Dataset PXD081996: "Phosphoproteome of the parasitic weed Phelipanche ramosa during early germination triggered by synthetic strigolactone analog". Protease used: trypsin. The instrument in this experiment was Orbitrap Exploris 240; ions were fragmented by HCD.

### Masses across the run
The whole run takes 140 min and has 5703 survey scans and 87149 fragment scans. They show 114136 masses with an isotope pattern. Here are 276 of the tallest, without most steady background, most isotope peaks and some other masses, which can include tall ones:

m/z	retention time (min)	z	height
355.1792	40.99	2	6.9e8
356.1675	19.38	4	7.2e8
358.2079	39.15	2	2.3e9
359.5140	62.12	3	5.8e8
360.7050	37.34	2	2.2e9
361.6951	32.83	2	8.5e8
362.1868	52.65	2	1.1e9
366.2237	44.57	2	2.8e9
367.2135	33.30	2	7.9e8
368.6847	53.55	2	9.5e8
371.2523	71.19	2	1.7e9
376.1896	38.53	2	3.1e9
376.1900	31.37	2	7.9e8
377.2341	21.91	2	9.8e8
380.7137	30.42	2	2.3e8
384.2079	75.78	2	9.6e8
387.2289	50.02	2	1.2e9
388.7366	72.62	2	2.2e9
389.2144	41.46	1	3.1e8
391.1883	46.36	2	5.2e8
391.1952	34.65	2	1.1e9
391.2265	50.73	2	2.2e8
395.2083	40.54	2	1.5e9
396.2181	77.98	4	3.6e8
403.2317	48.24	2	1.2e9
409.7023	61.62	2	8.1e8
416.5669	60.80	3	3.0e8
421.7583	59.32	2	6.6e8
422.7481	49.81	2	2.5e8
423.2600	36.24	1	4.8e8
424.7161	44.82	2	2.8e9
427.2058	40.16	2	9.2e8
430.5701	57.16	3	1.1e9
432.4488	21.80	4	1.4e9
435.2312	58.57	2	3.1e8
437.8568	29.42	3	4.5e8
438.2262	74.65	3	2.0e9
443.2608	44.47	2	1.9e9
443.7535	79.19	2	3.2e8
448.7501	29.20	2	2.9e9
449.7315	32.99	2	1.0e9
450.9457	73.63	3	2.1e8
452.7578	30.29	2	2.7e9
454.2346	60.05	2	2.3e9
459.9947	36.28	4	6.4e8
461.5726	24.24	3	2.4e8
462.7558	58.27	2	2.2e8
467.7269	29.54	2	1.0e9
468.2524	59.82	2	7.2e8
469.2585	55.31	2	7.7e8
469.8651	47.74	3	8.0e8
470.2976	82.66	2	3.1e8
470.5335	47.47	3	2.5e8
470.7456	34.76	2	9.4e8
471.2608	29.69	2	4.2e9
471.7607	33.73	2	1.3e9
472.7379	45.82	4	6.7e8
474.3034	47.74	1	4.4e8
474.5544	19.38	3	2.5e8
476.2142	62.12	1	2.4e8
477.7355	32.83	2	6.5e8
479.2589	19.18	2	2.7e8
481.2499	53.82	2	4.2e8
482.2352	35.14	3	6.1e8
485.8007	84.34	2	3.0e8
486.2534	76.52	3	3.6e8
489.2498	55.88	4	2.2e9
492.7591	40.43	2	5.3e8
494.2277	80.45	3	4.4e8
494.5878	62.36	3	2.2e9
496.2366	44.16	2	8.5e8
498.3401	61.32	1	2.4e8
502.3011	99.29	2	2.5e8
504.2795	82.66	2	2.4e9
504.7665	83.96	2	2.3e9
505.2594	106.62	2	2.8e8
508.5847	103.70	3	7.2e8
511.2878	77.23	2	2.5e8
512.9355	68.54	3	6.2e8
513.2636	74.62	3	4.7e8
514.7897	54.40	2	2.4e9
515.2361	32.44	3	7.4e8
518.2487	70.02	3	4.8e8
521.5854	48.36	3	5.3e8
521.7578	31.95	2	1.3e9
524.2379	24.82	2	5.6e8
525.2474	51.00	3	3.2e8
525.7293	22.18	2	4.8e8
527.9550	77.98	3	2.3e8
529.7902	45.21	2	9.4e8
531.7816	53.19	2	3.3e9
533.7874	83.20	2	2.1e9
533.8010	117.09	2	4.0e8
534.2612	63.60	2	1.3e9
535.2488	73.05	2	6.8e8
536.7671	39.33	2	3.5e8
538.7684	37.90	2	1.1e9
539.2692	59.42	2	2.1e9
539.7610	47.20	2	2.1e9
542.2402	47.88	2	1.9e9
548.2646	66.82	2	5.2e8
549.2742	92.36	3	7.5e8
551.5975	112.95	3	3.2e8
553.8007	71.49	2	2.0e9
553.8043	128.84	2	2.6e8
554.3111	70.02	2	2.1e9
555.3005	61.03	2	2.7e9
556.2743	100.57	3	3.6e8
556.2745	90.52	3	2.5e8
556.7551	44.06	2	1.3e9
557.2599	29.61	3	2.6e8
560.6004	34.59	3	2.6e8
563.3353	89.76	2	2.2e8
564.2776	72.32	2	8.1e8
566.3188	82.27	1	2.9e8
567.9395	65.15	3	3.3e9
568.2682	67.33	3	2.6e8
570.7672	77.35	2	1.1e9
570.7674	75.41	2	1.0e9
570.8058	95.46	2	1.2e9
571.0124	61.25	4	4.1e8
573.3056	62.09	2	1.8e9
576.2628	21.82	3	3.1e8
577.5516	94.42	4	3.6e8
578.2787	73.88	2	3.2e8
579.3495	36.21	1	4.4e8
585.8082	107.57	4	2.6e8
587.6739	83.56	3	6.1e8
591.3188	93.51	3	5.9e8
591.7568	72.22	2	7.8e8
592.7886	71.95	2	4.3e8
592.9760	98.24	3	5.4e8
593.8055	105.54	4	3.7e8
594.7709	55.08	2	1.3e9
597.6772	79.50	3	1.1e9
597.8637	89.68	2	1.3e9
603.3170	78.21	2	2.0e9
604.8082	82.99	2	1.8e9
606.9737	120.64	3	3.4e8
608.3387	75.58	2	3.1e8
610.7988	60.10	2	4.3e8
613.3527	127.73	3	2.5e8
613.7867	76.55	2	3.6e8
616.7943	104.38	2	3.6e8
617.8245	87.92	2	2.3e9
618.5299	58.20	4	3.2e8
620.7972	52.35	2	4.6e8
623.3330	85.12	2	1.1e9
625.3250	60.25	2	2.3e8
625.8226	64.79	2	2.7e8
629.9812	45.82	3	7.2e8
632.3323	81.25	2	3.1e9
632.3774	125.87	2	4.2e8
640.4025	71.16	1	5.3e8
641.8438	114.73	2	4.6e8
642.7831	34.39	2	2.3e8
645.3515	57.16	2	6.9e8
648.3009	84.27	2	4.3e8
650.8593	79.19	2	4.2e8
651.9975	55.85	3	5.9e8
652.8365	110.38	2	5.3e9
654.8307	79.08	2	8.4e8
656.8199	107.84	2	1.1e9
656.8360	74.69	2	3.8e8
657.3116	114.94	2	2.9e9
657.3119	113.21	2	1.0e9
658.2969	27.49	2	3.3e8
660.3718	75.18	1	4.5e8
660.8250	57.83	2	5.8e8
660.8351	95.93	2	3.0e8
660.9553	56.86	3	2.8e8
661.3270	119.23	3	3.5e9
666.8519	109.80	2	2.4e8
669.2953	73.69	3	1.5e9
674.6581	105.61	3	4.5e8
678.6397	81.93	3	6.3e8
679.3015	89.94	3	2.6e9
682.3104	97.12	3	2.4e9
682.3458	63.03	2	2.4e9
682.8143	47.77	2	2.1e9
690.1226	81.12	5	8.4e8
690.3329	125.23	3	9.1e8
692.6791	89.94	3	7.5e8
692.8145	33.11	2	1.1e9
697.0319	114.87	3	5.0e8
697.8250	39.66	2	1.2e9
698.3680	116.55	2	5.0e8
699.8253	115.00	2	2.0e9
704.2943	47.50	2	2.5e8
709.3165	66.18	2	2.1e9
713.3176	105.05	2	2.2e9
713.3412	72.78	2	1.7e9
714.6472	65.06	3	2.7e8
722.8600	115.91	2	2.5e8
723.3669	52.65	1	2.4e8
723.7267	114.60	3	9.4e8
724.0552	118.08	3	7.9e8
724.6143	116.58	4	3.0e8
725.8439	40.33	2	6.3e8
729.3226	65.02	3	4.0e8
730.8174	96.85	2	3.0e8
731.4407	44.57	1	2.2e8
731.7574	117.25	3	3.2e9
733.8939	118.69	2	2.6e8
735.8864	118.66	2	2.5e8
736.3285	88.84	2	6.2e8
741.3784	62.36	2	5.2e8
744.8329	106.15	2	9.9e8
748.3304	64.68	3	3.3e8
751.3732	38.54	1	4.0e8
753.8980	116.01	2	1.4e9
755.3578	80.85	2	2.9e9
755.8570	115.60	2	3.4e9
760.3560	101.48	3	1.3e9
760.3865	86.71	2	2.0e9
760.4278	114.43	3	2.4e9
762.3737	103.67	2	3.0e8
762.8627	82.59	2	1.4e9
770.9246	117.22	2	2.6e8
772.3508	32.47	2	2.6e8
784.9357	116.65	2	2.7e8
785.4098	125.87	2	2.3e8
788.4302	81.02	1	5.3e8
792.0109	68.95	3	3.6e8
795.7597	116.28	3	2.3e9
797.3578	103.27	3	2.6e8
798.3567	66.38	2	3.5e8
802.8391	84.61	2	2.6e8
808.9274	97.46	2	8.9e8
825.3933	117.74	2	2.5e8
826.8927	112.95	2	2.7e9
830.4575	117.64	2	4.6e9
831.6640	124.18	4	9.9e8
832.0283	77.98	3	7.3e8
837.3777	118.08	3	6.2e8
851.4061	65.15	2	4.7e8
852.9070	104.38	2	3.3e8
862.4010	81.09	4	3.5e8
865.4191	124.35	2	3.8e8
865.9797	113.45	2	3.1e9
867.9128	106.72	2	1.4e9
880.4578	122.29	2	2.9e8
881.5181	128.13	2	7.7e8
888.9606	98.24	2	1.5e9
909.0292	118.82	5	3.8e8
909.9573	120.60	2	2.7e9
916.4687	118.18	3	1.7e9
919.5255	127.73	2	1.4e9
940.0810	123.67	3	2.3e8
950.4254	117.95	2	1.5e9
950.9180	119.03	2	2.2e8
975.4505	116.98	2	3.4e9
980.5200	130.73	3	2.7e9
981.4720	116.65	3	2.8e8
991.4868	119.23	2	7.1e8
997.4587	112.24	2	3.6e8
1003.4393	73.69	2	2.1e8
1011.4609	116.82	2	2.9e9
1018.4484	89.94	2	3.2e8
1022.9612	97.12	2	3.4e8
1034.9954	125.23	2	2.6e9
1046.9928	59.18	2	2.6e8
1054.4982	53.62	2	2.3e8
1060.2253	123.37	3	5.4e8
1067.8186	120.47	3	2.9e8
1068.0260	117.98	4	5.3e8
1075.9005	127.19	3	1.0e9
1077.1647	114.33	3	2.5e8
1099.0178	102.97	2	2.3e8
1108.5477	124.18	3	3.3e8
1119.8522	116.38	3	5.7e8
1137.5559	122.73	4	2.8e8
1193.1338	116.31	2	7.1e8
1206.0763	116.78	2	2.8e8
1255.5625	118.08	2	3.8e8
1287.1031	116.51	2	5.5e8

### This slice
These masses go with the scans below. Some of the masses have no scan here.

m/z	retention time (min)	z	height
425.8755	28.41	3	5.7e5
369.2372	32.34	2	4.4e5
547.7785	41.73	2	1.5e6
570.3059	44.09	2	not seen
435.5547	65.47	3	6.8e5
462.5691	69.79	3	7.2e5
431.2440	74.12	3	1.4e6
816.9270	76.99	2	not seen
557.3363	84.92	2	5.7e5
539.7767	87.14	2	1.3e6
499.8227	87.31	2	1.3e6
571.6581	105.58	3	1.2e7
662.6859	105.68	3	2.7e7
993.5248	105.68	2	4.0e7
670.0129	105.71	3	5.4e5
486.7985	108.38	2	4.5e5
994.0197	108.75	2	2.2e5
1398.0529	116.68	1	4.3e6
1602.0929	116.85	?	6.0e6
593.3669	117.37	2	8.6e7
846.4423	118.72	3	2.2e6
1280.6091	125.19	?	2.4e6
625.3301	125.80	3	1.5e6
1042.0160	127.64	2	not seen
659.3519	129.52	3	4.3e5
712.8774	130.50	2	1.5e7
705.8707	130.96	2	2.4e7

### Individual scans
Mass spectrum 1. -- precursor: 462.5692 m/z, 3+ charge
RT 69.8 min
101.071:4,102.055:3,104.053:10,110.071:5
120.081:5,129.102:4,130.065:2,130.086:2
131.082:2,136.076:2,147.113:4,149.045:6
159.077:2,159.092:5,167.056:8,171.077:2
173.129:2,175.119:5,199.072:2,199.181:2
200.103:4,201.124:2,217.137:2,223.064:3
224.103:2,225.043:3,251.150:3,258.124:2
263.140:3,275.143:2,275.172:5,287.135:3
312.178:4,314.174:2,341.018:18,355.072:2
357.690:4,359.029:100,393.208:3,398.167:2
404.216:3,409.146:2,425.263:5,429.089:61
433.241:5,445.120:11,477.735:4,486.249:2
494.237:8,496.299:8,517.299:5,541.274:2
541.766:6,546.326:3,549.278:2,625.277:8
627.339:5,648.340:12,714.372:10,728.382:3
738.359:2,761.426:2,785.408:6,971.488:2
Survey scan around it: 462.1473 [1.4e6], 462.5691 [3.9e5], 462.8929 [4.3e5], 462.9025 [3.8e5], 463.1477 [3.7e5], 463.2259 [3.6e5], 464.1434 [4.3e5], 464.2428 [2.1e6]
Possible sequences:
- IHDQMIMLEGAK (confidence 0.99)
Annotation: Q immonium 101.071; E immonium 102.055; M immonium 104.053; H immonium 110.071; y1-H2O 129.102; y1-NH3 130.086; y1 147.113; y2-NH3 201.124; b2 251.150; y3 275.172; y4 404.216; b4 494.237; y5 517.299; b5 625.277; y6 648.340; b6 738.359; y7 761.426

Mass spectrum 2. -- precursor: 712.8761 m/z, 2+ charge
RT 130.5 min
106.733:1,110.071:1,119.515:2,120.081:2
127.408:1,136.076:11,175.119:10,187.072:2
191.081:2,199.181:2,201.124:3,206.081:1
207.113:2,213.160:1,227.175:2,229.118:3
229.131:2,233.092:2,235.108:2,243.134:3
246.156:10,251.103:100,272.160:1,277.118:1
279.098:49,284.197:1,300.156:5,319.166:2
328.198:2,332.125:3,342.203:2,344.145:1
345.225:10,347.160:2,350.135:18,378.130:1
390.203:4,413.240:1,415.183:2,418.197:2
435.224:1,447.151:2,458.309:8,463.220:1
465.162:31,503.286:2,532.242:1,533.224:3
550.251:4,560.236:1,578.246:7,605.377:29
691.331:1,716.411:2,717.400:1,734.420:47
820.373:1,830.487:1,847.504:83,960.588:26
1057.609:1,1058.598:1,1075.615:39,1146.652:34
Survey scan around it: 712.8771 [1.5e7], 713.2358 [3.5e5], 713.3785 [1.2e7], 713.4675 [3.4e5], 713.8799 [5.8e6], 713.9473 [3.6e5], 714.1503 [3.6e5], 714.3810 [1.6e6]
Possible sequences:
- DYADILEFLVGR[Methyl] (confidence 0.45)
Annotation: F immonium 120.081; Y immonium 136.076; internal-AD 187.072; internal-IL-CO 199.181; internal-DI-CO 201.124; internal-YA-CO 207.113; internal-LV 213.160; internal-IL 227.175; internal-DI 229.118; y2-NH3 229.131; internal-YA 235.108; internal-LE 243.134; y2 246.156; a2 251.103; internal-EF 277.118; b2 279.098; internal-ADI 300.156; y3-NH3 328.198; b3-H2O 332.125; internal-DIL 342.203; y3 345.225; b3 350.135; internal-LEF 390.203; internal-ADIL 413.240; b4-H2O 447.151; y4 458.309; internal-YADI 463.220; b4 465.162; internal-ILEF 503.286; a5 550.251; b5-H2O 560.236; b5 578.246; y5 605.377; b6 691.331; y6-H2O 716.411; y6-NH3 717.400; y6 734.420; b7 820.373; y7 847.504; y8 960.588; y9-H2O 1057.609; y9-NH3 1058.598; y9 1075.615; y10 1146.652

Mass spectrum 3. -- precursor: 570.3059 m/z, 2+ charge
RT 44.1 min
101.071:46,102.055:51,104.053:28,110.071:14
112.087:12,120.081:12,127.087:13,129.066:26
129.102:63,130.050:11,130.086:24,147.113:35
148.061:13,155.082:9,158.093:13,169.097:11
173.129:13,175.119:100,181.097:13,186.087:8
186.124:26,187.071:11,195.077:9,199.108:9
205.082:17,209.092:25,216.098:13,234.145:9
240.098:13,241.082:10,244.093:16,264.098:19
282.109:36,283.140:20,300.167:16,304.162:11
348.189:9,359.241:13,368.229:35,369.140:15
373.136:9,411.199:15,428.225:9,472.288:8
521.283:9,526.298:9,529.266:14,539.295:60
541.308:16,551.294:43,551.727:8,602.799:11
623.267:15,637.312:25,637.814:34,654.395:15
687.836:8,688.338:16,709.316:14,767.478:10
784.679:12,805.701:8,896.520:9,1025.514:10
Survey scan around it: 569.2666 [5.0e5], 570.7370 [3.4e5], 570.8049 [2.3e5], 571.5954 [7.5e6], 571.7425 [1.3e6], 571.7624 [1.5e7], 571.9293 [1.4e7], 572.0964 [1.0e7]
Possible sequences:
- NEELLVASHK (confidence 0.75)
Annotation: E immonium 102.055; H immonium 110.071; y1-H2O 129.102; y1-NH3 130.086; y1 147.113; a2 216.098; b2 244.093; b3 373.136; y5 541.308; y6 654.395; y7 767.478; y8 896.520

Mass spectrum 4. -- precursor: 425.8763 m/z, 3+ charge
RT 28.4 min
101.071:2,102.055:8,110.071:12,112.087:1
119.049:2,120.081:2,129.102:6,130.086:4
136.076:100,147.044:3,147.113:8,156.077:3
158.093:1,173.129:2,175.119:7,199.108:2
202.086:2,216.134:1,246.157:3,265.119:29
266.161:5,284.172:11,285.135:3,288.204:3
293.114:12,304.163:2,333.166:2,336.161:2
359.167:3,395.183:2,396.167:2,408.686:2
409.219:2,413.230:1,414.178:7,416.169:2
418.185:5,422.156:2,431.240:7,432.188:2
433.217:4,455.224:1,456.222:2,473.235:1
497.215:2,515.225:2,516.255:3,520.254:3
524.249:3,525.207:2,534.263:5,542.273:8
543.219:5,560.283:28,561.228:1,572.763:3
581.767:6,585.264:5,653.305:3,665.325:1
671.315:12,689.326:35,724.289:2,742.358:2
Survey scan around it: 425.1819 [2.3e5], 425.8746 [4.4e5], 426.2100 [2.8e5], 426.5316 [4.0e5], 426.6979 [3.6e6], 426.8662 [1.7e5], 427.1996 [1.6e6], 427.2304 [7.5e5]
Possible sequences:
- IMRDPETGNSR (confidence 0.90)
Annotation: E immonium 102.055; R-NH3 immonium 112.087; y1-NH3 158.093; y1 175.119; y3-NH3 359.167; y4 433.217; b4 516.255; y5 534.263; y10-H2O^2 572.763; y10^2 581.767; b6 742.358

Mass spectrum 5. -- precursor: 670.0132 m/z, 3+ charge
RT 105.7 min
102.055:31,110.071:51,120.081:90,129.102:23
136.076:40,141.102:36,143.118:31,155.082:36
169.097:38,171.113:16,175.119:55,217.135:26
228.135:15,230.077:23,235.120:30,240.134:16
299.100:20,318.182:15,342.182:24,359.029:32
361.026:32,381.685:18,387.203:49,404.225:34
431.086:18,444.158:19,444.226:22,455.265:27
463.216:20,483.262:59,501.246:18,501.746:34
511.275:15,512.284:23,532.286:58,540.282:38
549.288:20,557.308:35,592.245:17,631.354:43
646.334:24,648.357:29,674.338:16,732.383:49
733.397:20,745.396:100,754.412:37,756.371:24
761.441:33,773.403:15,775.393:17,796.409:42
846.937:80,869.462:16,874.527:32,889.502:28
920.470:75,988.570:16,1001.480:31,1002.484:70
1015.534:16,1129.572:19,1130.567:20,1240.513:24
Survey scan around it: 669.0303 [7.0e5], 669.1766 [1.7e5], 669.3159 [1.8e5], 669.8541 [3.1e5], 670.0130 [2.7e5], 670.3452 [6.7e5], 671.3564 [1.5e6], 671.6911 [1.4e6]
Possible sequences:
- APFTQGLGLENINVQTQR, carrying a sodium ion in place of a proton (+21.982 Da) at an undetermined site (confidence 0.90)
Annotation: F immonium 120.081; a2 141.102; b2 169.097; y1 175.119; internal-GLG 228.135; y3-NH3 387.203; y3 404.225; internal-INVQ 455.265; y4 532.286; y5 631.354; y17^3 646.334; y13^2 732.383; y6 745.396; y14^2 796.409; y15^2 846.937; y16^2 920.470

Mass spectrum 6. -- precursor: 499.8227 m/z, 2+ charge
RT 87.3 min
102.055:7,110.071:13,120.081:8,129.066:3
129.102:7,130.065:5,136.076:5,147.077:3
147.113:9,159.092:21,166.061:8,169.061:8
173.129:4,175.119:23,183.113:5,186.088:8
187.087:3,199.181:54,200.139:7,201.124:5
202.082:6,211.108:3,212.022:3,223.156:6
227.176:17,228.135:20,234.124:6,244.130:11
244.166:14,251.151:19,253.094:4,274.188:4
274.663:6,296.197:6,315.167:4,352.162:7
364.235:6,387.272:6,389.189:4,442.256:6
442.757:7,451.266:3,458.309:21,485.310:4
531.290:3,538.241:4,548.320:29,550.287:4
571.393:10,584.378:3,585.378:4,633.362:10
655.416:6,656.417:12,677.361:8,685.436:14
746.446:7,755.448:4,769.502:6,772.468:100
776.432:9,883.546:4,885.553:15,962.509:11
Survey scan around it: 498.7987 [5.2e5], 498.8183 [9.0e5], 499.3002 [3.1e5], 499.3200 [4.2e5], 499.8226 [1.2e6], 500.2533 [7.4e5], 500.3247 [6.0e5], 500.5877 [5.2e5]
Possible sequences:
- LISNLAIVR (confidence 0.99)
Annotation: internal-IS-CO 173.129; y1 175.119; internal-IS-H2O 183.113; a2 199.181; internal-NL-CO 200.139; internal-IS 201.124; internal-SN 202.082; b2 227.176; internal-NL 228.135; y2 274.188; b3-H2O 296.197; internal-ISN 315.167; y3 387.272; y4 458.309; y5 571.393; y6 685.436; y7-NH3 755.448; y7 772.468; y8 885.553
Probably co-isolated: GQVDHWVEPYIR (3+), giving b2 186.088; y3 451.266; y4 548.320; y5 677.361; y6 776.432; y7 962.509

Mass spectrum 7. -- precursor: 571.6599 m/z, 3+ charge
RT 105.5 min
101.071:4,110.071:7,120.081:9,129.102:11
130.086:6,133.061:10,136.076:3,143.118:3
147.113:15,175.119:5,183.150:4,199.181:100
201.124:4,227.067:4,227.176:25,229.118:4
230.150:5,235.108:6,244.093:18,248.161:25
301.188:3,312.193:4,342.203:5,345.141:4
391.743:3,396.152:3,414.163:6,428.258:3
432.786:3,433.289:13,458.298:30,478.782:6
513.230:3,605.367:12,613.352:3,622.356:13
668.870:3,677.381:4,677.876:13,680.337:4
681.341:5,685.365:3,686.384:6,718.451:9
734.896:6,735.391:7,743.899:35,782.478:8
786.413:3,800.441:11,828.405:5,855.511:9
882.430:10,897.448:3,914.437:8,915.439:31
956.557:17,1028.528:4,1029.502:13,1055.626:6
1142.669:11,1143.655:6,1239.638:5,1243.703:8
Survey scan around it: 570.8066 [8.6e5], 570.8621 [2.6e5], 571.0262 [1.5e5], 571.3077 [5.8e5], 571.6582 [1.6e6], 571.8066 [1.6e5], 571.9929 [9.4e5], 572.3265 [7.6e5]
Possible sequences: no reliable match

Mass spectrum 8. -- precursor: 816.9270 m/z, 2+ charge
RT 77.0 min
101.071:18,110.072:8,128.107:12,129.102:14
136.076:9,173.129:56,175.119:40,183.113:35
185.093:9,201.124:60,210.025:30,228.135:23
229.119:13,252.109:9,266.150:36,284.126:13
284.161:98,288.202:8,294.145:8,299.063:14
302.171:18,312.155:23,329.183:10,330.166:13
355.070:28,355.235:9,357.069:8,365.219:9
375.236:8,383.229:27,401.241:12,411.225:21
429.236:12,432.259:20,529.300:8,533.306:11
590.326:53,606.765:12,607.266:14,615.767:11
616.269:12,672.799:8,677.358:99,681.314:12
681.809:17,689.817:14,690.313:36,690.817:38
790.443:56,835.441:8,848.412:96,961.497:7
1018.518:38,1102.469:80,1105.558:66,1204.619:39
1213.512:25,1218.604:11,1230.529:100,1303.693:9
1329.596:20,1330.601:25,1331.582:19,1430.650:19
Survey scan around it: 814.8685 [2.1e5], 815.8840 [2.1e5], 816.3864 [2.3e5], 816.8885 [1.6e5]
Possible sequences:
- EVTVVSGLPASTSTER (confidence 0.50)
- EVTVVSGIPASTSTER (confidence 0.50)
Mass alone cannot separate the I and L versions.
Annotation for the first candidate: y1 175.119; a2 201.124; b2 229.119; a3 302.171; b3-H2O 312.155; b3 330.166; a4 401.241; b4-H2O 411.225; b4 429.236; y8 848.412; y9 961.497; y10 1018.518; y11 1105.558; y12 1204.619; y13 1303.693

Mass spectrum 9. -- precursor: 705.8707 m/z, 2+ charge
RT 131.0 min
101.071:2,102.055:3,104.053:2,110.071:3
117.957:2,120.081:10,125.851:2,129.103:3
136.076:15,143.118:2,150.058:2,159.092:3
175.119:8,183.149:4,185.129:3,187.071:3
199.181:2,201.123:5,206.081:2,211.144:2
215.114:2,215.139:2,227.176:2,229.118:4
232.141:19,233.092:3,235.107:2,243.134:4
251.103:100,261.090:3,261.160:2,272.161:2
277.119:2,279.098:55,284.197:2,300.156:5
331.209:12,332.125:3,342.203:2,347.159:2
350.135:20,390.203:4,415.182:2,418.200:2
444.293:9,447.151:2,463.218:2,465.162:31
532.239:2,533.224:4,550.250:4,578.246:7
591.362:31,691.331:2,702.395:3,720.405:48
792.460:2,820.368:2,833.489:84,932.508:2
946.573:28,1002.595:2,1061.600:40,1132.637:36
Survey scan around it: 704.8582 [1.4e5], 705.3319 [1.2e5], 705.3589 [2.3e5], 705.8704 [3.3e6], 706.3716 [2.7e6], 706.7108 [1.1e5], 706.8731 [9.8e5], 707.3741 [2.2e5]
Possible sequences:
- DYADILEFLVGR (confidence 0.99)
Annotation: E immonium 102.055; F immonium 120.081; Y immonium 136.076; y1 175.119; internal-AD 187.071; internal-IL-CO 199.181; internal-DI-CO 201.123; y2-NH3 215.114; internal-LE-CO 215.139; internal-IL 227.176; internal-DI 229.118; y2 232.141; internal-YA 235.107; internal-LE 243.134; a2 251.103; b2-H2O 261.090; internal-FL 261.160; internal-EF 277.119; b2 279.098; internal-ADI 300.156; y3 331.209; b3-H2O 332.125; internal-DIL 342.203; b3 350.135; internal-LEF 390.203; y4 444.293; b4-H2O 447.151; internal-YADI 463.218; b4 465.162; a5 550.250; b5 578.246; y5 591.362; b6 691.331; y6-H2O 702.395; y6 720.405; b7 820.368; y7 833.489; y8 946.573; y9 1061.600; y10 1132.637

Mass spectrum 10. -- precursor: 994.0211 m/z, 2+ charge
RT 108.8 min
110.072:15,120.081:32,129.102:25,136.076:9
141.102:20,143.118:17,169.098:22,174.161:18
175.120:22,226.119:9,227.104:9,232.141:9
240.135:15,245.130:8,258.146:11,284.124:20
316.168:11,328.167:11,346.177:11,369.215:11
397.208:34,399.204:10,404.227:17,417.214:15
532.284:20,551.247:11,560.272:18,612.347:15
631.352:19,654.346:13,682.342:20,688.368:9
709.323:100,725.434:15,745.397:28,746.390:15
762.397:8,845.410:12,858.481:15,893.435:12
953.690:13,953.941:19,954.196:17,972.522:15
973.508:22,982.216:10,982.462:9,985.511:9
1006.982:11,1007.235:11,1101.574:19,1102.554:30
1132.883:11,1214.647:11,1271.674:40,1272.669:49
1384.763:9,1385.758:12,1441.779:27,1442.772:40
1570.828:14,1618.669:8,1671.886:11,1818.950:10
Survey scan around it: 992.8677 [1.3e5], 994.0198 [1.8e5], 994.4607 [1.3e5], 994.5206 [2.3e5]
Compared with scan 5, this peptide measures about 20.99 Da lighter. Shared peaks include that scan's b2, y1, y3, y4, y5 and y6.
Possible sequences:
- APFTQ[Deamidated]GLGLENINVQTQR (confidence 0.85)
- APFTQGLGLEN[Deamidated]INVQTQR (confidence 0.10)
These differ only in where the modification sits.
Annotation for the first candidate: F immonium 120.081; a2 141.102; b2 169.098; y1 175.120; b3 316.168; internal-PFT-H2O 328.167; internal-PFT 346.177; b4-H2O 399.204; y3 404.227; b4 417.214; y4 532.284; y5 631.352; y6 745.397; y7 858.481; y8 972.522; precursor-NH3^2 985.511; y9 1101.574; y10 1214.647; y11 1271.674; y11 13C 1272.669; y12 1384.763; y12 13C 1385.758; y13 1441.779; y13 13C 1442.772; y14 1570.828; y15 1671.886; y16 1818.950

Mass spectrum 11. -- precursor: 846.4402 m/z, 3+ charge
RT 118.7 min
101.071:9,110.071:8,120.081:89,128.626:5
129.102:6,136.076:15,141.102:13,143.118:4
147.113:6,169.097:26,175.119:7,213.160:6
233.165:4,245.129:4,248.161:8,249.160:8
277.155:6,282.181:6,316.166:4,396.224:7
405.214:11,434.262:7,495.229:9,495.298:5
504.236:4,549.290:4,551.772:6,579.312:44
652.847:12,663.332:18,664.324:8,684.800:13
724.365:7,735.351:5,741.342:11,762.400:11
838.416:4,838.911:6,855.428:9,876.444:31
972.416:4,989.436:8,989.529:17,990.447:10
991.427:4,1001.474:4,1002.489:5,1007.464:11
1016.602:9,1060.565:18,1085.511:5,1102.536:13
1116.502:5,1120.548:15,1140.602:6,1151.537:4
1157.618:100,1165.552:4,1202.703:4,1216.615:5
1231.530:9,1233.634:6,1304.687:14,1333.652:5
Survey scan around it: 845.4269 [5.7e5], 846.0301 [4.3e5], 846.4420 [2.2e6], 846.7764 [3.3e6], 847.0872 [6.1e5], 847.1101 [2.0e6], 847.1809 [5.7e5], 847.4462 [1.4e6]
Possible sequences:
- LYQMQANGTLLFPAINVNDSVTK (confidence 0.99)
Annotation: Q immonium 101.071; F immonium 120.081; y1-H2O 129.102; Y immonium 136.076; internal-PA-CO 141.102; y1 147.113; internal-PA 169.097; internal-FP 245.129; y2 248.161; a2 249.160; b2 277.155; internal-PAI 282.181; internal-FPA 316.166; internal-PAIN 396.224; b3 405.214; y4 434.262; y5 549.290; y11^2 579.312; y12^2 652.847; y6 663.332; b6 735.351; y7 762.400; y8 876.444; y9 989.529; b9 1007.464; y10 1060.565; b10-H2O 1102.536; b10 1120.548; y11-NH3 1140.602; y11 1157.618; b11-NH3 1216.615; b11 1233.634; y12 1304.687

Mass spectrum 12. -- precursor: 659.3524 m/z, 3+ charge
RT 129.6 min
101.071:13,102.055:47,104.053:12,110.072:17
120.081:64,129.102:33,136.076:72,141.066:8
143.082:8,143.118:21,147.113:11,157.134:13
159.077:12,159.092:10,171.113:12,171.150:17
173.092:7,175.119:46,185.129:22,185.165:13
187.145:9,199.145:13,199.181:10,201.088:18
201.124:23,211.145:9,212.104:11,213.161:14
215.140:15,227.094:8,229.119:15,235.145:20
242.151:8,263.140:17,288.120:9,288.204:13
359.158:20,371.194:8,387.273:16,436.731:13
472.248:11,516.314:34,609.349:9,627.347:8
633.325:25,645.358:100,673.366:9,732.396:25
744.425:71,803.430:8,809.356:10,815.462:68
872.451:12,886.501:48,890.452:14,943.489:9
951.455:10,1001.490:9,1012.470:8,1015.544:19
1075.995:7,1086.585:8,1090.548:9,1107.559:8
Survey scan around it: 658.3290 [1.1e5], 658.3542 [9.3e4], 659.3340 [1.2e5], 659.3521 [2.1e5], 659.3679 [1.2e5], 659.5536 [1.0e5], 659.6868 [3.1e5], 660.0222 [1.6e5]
Possible sequences:
- YVEQLVASAEAAVEE[Methyl]VVR (confidence 0.45)
- YVEQLVASAEAAVEEVVR[Methyl] (confidence 0.20)
These differ only in where the modification sits.
Annotation for the first candidate: Q immonium 101.071; E immonium 102.055; Y immonium 136.076; internal-AS-H2O 141.066; internal-AA 143.082; internal-VA-CO 143.118; internal-AS 159.077; internal-VA 171.113; internal-VV-CO 171.150; internal-AE-CO 173.092; y1 175.119; internal-LV-CO 185.165; internal-VV 199.145; internal-AE 201.088; internal-VE-CO 201.124; internal-LV 213.161; internal-VE 229.119; a2 235.145; internal-QL 242.151; b2 263.140; internal-SAE 288.120; internal-ASAE 359.158; internal-EQL 371.194; y4 516.314; y5-H2O 627.347; b5 633.325; y5 645.358; b6 732.396; y6 744.425; b7 803.430; y7 815.462; b8-H2O 872.451; y8 886.501; b9-H2O 943.489; y9 1015.544; y10 1086.585; b10 1090.548

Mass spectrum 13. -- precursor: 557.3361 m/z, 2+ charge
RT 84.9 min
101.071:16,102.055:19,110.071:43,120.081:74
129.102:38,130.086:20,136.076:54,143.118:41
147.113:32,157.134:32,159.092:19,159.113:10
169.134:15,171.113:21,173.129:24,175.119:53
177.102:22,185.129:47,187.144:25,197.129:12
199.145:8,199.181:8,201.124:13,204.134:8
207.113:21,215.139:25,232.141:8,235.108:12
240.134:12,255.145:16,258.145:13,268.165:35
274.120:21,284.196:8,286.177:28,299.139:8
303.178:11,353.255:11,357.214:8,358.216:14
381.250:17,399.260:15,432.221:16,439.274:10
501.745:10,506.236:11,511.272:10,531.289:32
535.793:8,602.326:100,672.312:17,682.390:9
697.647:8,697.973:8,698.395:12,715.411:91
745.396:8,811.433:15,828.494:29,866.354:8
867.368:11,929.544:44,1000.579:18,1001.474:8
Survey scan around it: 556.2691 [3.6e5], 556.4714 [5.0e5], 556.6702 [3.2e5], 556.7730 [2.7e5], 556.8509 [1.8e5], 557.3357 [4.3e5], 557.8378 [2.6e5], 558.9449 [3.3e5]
Possible sequences:
- LATLLAVEGAR (confidence 0.99)
Annotation: E immonium 102.055; internal-AV-CO 143.118; a2 157.134; internal-AV 171.113; y1 175.119; b2 185.129; internal-TL-CO 187.144; internal-TL-H2O 197.129; internal-TL 215.139; b3-H2O 268.165; internal-LAV 284.196; b3 286.177; y3 303.178; b4-H2O 381.250; b4 399.260; y4 432.221; y5 531.289; y6 602.326; y7 715.411; y8 828.494; y9 929.544; y10 1000.579

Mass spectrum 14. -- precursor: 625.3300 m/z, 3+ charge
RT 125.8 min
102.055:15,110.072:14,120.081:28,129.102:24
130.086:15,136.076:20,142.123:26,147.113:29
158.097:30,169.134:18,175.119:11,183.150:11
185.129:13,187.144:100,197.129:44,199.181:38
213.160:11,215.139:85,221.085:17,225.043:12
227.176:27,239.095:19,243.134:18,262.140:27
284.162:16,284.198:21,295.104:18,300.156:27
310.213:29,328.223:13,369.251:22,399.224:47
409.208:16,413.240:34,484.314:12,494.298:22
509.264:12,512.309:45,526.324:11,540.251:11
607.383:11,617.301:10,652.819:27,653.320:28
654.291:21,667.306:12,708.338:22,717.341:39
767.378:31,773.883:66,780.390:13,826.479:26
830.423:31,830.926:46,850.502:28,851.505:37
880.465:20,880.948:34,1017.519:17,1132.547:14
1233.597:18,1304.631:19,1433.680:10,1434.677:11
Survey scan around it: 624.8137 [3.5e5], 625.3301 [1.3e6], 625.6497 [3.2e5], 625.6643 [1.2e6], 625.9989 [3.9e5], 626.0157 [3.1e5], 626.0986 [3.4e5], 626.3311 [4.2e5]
Possible sequences:
- ITLLEATDHILNMFDK (confidence 0.99)
Annotation: E immonium 102.055; H immonium 110.072; F immonium 120.081; y1-H2O 129.102; y1-NH3 130.086; y1 147.113; a2 187.144; b2-H2O 197.129; internal-LL-CO 199.181; b2 215.139; internal-LL 227.176; internal-LE 243.134; y2 262.140; b3-H2O 310.213; b3 328.223; y3 409.208; y8^2 509.264; y4 540.251; y10^2 617.301; y11^2 652.819; y11^2 13C 653.320; y5 654.291; y12-H2O^2 708.338; y12^2 717.341; y6 767.378; y13^2 773.883; y14^2 830.423; y14^2 13C 830.926; y7 880.465; y15^2 880.948; y8 1017.519; y9 1132.547; y10 1233.597; y11 1304.631; y12 1433.680; y12 13C 1434.677

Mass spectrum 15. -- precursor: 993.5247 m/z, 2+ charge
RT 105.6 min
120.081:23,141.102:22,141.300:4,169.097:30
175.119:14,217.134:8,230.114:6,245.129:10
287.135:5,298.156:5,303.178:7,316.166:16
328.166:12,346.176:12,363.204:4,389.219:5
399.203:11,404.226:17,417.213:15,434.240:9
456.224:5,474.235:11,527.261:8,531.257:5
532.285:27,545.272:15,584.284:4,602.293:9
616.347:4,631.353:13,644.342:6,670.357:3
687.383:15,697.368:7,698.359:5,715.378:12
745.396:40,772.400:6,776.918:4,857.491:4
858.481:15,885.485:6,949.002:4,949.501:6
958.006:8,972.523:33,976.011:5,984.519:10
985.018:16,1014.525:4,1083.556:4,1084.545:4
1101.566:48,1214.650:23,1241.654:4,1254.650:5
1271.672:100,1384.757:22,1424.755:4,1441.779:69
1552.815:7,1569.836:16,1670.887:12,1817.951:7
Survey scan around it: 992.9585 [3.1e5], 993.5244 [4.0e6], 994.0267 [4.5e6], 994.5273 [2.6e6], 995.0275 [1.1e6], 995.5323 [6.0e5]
Relative to scan 10, this peptide measures about 0.99 Da lighter. Shared peaks include that scan's y6, y7, y8, y9, y10, y11, y12 and y13. Moved by the same mass: scan 10's y14 to 1569.836, y15 to 1670.887, y16 to 1817.951.
Possible sequences:
- APFTQGLGLENINVQTQR (confidence 0.99)
Annotation: F immonium 120.081; a2 141.102; b2 169.097; y1 175.119; internal-PF-CO 217.134; internal-TQ 230.114; internal-PF 245.129; internal-TQG 287.135; b3-H2O 298.156; y2 303.178; b3 316.166; internal-PFT-H2O 328.166; internal-PFT 346.176; a4 389.219; b4-H2O 399.203; y3 404.226; b4 417.213; internal-PFTQ 474.235; b5-H2O 527.261; internal-PFTQG 531.257; y4 532.285; b5 545.272; b6-H2O 584.284; b6 602.293; y5 631.353; internal-PFTQGL 644.342; a7 687.383; b7-H2O 697.368; b7 715.378; y6 745.396; b8 772.400; a9 857.491; y7 858.481; b9 885.485; y17-H2O^2 949.002; y17-NH3^2 949.501; y17^2 958.006; y8 972.523; precursor-H2O^2 984.519; precursor-NH3^2 985.018; b10 1014.525; y9-H2O 1083.556; y9-NH3 1084.545; y9 1101.566; y10 1214.650; b12 1241.654; y11-NH3 1254.650; y11 1271.672; y12 1384.757; y13-NH3 1424.755; y13 1441.779; y14-NH3 1552.815; y14 1569.836; y15 1670.887; y16 1817.951

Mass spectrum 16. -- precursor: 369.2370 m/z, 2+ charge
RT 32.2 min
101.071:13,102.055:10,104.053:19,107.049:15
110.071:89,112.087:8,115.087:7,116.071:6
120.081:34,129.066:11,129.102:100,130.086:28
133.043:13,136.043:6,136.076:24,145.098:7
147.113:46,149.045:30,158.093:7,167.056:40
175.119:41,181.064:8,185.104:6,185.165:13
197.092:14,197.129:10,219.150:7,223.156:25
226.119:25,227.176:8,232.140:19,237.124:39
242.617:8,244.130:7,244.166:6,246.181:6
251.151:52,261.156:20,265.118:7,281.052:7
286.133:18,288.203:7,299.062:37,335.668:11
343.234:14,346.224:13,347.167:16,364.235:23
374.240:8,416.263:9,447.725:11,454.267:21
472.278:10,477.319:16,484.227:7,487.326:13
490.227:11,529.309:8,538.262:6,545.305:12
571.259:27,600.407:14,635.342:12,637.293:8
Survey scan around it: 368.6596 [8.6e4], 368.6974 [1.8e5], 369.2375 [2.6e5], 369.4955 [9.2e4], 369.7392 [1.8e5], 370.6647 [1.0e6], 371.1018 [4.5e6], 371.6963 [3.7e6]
Possible sequences:
- HILGAVK (confidence 0.75)
Annotation: H immonium 110.071; y1-H2O 129.102; y1-NH3 130.086; y1 147.113; a2 223.156; y5^2 244.166; y2 246.181; b2 251.151; b3-H2O 346.224; b3 364.235; y4 374.240; y5 487.326; y6 600.407

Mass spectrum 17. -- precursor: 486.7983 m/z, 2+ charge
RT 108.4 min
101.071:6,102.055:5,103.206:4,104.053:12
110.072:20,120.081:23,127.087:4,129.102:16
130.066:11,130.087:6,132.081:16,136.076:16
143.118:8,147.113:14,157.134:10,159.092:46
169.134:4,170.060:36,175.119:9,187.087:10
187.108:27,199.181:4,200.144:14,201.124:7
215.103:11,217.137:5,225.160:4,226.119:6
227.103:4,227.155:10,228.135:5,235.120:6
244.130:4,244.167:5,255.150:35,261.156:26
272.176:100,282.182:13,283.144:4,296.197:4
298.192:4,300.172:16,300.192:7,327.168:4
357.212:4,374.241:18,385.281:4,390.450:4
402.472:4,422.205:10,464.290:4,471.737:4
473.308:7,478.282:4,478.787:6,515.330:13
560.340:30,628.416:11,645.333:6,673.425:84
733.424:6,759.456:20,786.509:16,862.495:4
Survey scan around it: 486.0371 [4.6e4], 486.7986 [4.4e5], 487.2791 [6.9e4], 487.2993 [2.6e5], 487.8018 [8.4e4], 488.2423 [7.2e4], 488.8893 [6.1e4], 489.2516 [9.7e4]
Possible sequences:
- WILSVLNK (confidence 0.99)
Annotation: y1-H2O 129.102; y1-NH3 130.087; y1 147.113; W immonium 159.092; internal-SV 187.108; internal-LS 201.124; internal-LN 228.135; y2-NH3 244.130; y2 261.156; a2 272.176; internal-LSV-H2O 282.182; b2 300.172; internal-LSV 300.192; y3-NH3 357.212; y3 374.241; y4 473.308; precursor-NH3^2 478.282; y5 560.340; y6 673.425; y7 786.509

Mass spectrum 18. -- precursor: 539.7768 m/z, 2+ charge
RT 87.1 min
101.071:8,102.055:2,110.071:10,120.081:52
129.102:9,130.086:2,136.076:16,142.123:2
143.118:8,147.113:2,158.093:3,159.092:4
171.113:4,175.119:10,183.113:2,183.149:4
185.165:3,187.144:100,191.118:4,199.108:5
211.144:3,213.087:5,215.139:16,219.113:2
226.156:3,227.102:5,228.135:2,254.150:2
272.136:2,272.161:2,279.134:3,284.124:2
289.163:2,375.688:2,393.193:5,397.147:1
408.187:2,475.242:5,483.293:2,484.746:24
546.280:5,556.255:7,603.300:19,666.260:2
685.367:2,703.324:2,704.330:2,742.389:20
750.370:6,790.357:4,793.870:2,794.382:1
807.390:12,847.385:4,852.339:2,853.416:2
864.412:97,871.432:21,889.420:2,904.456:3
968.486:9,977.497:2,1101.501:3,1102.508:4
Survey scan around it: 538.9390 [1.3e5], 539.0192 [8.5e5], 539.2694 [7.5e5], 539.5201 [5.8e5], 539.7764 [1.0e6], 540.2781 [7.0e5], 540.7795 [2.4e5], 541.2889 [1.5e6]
Possible sequences:
- TLGGFGAWNR (confidence 0.99)
Annotation: F immonium 120.081; internal-LG-CO 143.118; y1-NH3 158.093; W immonium 159.092; internal-LG 171.113; y1 175.119; a2 187.144; b2 215.139; internal-LGG 228.135; b3-H2O 254.150; y2-NH3 272.136; b3 272.161; y2 289.163; y6^2 375.688; y3 475.242; y4 546.280; y5 603.300; y6 750.370; y7-NH3 790.357; y7 807.390; y8-NH3 847.385; y8 864.412; y9 977.497

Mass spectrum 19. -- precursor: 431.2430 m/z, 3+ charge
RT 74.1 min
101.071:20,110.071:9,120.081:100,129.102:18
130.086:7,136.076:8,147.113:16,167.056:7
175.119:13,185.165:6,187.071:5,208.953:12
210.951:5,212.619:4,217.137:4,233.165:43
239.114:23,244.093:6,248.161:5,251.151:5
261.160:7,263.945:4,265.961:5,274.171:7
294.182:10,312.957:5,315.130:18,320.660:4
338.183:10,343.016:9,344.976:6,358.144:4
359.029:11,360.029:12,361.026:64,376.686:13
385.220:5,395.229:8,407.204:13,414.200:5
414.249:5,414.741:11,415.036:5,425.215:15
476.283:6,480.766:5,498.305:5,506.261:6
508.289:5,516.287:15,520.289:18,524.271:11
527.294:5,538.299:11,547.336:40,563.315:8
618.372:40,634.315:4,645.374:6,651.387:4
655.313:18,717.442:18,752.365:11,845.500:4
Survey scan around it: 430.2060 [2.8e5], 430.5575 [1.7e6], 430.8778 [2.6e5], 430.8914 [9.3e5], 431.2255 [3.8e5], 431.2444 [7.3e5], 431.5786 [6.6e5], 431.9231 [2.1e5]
Possible sequences:
- FIADQVAPFKR (confidence 0.99)
Annotation: Q immonium 101.071; F immonium 120.081; y1 175.119; a2 233.165; b2 261.160; y4^2 274.171; internal-ADQ 315.130; internal-ADQV 414.200; y7-NH3^2 414.741; y8^2 480.766; y9^2 516.287; y4 547.336; y5 618.372; y6 717.442; y7 845.500

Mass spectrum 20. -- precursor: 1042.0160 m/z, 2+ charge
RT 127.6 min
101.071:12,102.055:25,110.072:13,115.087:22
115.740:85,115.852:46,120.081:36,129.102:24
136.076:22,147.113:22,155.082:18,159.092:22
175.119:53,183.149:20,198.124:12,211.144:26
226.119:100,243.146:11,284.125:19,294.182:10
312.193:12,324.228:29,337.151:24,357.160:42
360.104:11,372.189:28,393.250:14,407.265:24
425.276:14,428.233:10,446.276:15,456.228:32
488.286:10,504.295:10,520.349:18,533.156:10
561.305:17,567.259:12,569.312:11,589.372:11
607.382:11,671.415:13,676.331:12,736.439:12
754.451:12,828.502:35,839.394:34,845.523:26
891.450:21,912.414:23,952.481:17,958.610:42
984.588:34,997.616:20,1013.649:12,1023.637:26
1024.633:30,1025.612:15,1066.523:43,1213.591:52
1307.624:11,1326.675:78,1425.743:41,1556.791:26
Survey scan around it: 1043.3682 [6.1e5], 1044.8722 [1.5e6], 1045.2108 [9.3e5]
Possible sequences:
- ATEPQMVLFNIYDDWLK (confidence 0.99)
Annotation: Q immonium 101.071; E immonium 102.055; F immonium 120.081; y1-H2O 129.102; Y immonium 136.076; y1 147.113; b2-H2O 155.082; W immonium 159.092; b3-H2O 284.125; internal-PQM 357.160; y3 446.276; internal-PQMV 456.228; internal-LFNI 488.286; y4 561.305; internal-PQMVL 569.312; y5 676.331; y6 839.394; y14^2 891.450; y7 952.481; y8 1066.523; y9 1213.591; y10 1326.675; y11 1425.743; y12 1556.791

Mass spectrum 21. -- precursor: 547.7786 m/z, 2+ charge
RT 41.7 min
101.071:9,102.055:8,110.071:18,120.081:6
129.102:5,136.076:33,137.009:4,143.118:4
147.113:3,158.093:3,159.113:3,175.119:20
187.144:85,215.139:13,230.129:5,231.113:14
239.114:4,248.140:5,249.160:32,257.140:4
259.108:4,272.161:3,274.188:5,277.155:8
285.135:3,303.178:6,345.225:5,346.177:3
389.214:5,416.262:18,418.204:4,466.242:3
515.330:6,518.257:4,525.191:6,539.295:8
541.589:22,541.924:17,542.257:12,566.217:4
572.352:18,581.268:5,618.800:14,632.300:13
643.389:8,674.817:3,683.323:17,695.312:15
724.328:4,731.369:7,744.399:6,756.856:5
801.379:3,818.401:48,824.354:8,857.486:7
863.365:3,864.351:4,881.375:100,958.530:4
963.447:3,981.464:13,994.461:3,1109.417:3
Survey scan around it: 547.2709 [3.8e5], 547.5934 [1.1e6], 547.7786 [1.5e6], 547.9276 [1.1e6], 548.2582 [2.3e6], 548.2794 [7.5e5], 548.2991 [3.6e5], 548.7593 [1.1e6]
Possible sequences:
- IYSVNEGNAK (confidence 0.99)
Annotation: E immonium 102.055; y1-H2O 129.102; Y immonium 136.076; y1 147.113; a2 249.160; b2 277.155; b3-H2O 346.177; y4 389.214; y5 518.257; y6 632.300; y7 731.369; y8-NH3 801.379; y8 818.401; y9-H2O 963.447; y9 981.464

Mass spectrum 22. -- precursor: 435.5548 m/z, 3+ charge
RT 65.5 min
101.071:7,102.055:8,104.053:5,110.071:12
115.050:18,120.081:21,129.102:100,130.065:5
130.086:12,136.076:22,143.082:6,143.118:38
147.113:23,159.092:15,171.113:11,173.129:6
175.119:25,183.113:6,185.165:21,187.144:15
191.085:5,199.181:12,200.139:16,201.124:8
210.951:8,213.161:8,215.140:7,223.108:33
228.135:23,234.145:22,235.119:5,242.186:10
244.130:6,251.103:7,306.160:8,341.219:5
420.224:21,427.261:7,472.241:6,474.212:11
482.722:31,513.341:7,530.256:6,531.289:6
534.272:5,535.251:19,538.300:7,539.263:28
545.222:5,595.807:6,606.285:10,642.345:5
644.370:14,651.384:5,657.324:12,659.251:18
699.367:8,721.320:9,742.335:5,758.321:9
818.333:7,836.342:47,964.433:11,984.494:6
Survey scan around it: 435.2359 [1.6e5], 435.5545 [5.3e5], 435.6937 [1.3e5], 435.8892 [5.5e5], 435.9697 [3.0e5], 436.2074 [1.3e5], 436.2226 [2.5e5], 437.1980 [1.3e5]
Possible sequences:
- GGLLKDDADWSK (confidence 0.99)
Annotation: b2 115.050; y1-H2O 129.102; y1-NH3 130.086; y1 147.113; W immonium 159.092; a3 200.139; b3 228.135; y2 234.145; b4 341.219; y3 420.224; internal-LKDD 472.241; y8-NH3^2 474.212; y8^2 482.722; y9-H2O^2 530.256; y4 535.251; y9^2 539.263; y10^2 595.807; y5 606.285; b7 699.367; y6 721.320; y7-H2O 818.333; y7 836.342; y8 964.433

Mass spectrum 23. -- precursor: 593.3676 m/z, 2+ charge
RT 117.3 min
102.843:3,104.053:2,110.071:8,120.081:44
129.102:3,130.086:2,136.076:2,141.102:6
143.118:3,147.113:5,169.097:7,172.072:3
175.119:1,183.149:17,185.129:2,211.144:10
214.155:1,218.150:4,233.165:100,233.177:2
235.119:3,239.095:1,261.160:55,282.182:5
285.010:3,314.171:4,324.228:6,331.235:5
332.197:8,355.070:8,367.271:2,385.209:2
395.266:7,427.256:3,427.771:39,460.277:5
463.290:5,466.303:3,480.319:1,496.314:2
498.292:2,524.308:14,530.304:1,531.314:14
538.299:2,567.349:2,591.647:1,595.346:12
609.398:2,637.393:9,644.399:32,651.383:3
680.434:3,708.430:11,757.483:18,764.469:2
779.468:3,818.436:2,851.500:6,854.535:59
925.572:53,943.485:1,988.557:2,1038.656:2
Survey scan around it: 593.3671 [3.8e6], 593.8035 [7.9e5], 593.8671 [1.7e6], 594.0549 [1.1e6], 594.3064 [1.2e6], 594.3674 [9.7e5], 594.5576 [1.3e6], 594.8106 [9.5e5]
Possible sequences:
- FIAPLLAELAK (confidence 0.75)
Annotation: F immonium 120.081; y1-H2O 129.102; y1-NH3 130.086; internal-AP-CO 141.102; y1 147.113; internal-AP 169.097; internal-PL-CO 183.149; internal-IA 185.129; internal-PL 211.144; y2 218.150; a2 233.165; b2 261.160; internal-IAP 282.182; internal-LAE 314.171; internal-PLL 324.228; y3 331.235; b3 332.197; internal-AELA 385.209; internal-IAPL 395.266; internal-LLAE 427.256; y8^2 427.771; y4 460.277; y9^2 463.290; internal-PLLAE 524.308; y5 531.314; internal-PLLAEL 637.393; y6 644.399; y7 757.483; y8 854.535; y9 925.572; y10 1038.656

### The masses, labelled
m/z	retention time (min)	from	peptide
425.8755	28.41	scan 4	IMRDPETGNSR
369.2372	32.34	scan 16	HILGAVK (uncertain)
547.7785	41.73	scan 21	IYSVNEGNAK
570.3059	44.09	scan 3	NEELLVASHK (uncertain)
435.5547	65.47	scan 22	GGLLKDDADWSK
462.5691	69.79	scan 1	IHDQMIMLEGAK
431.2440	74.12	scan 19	FIADQVAPFKR
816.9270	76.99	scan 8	EVTVVSGLPASTSTER (I or L uncertain)
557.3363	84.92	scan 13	LATLLAVEGAR
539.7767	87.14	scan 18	TLGGFGAWNR
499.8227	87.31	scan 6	LISNLAIVR
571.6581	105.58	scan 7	unassigned
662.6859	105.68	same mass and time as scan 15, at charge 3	APFTQGLGLENINVQTQR
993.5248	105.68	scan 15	APFTQGLGLENINVQTQR
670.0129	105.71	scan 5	APFTQGLGLENINVQTQR with a sodium ion in place of a proton (+21.982 Da) (unlocalised)
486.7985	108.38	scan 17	WILSVLNK
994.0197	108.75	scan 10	APFTQ[Deamidated]GLGLENINVQTQR (site uncertain)
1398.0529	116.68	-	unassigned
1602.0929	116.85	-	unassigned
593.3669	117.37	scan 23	FIAPLLAELAK (uncertain)
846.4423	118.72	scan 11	LYQMQANGTLLFPAINVNDSVTK
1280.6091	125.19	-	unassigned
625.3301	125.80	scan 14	ITLLEATDHILNMFDK
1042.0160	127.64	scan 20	ATEPQMVLFNIYDDWLK
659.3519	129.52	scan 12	YVEQLVASAEAAVEE[Methyl]VVR (only a guess)
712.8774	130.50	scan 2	DYADILEFLVGR[Methyl] (only a guess)
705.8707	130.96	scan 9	DYADILEFLVGR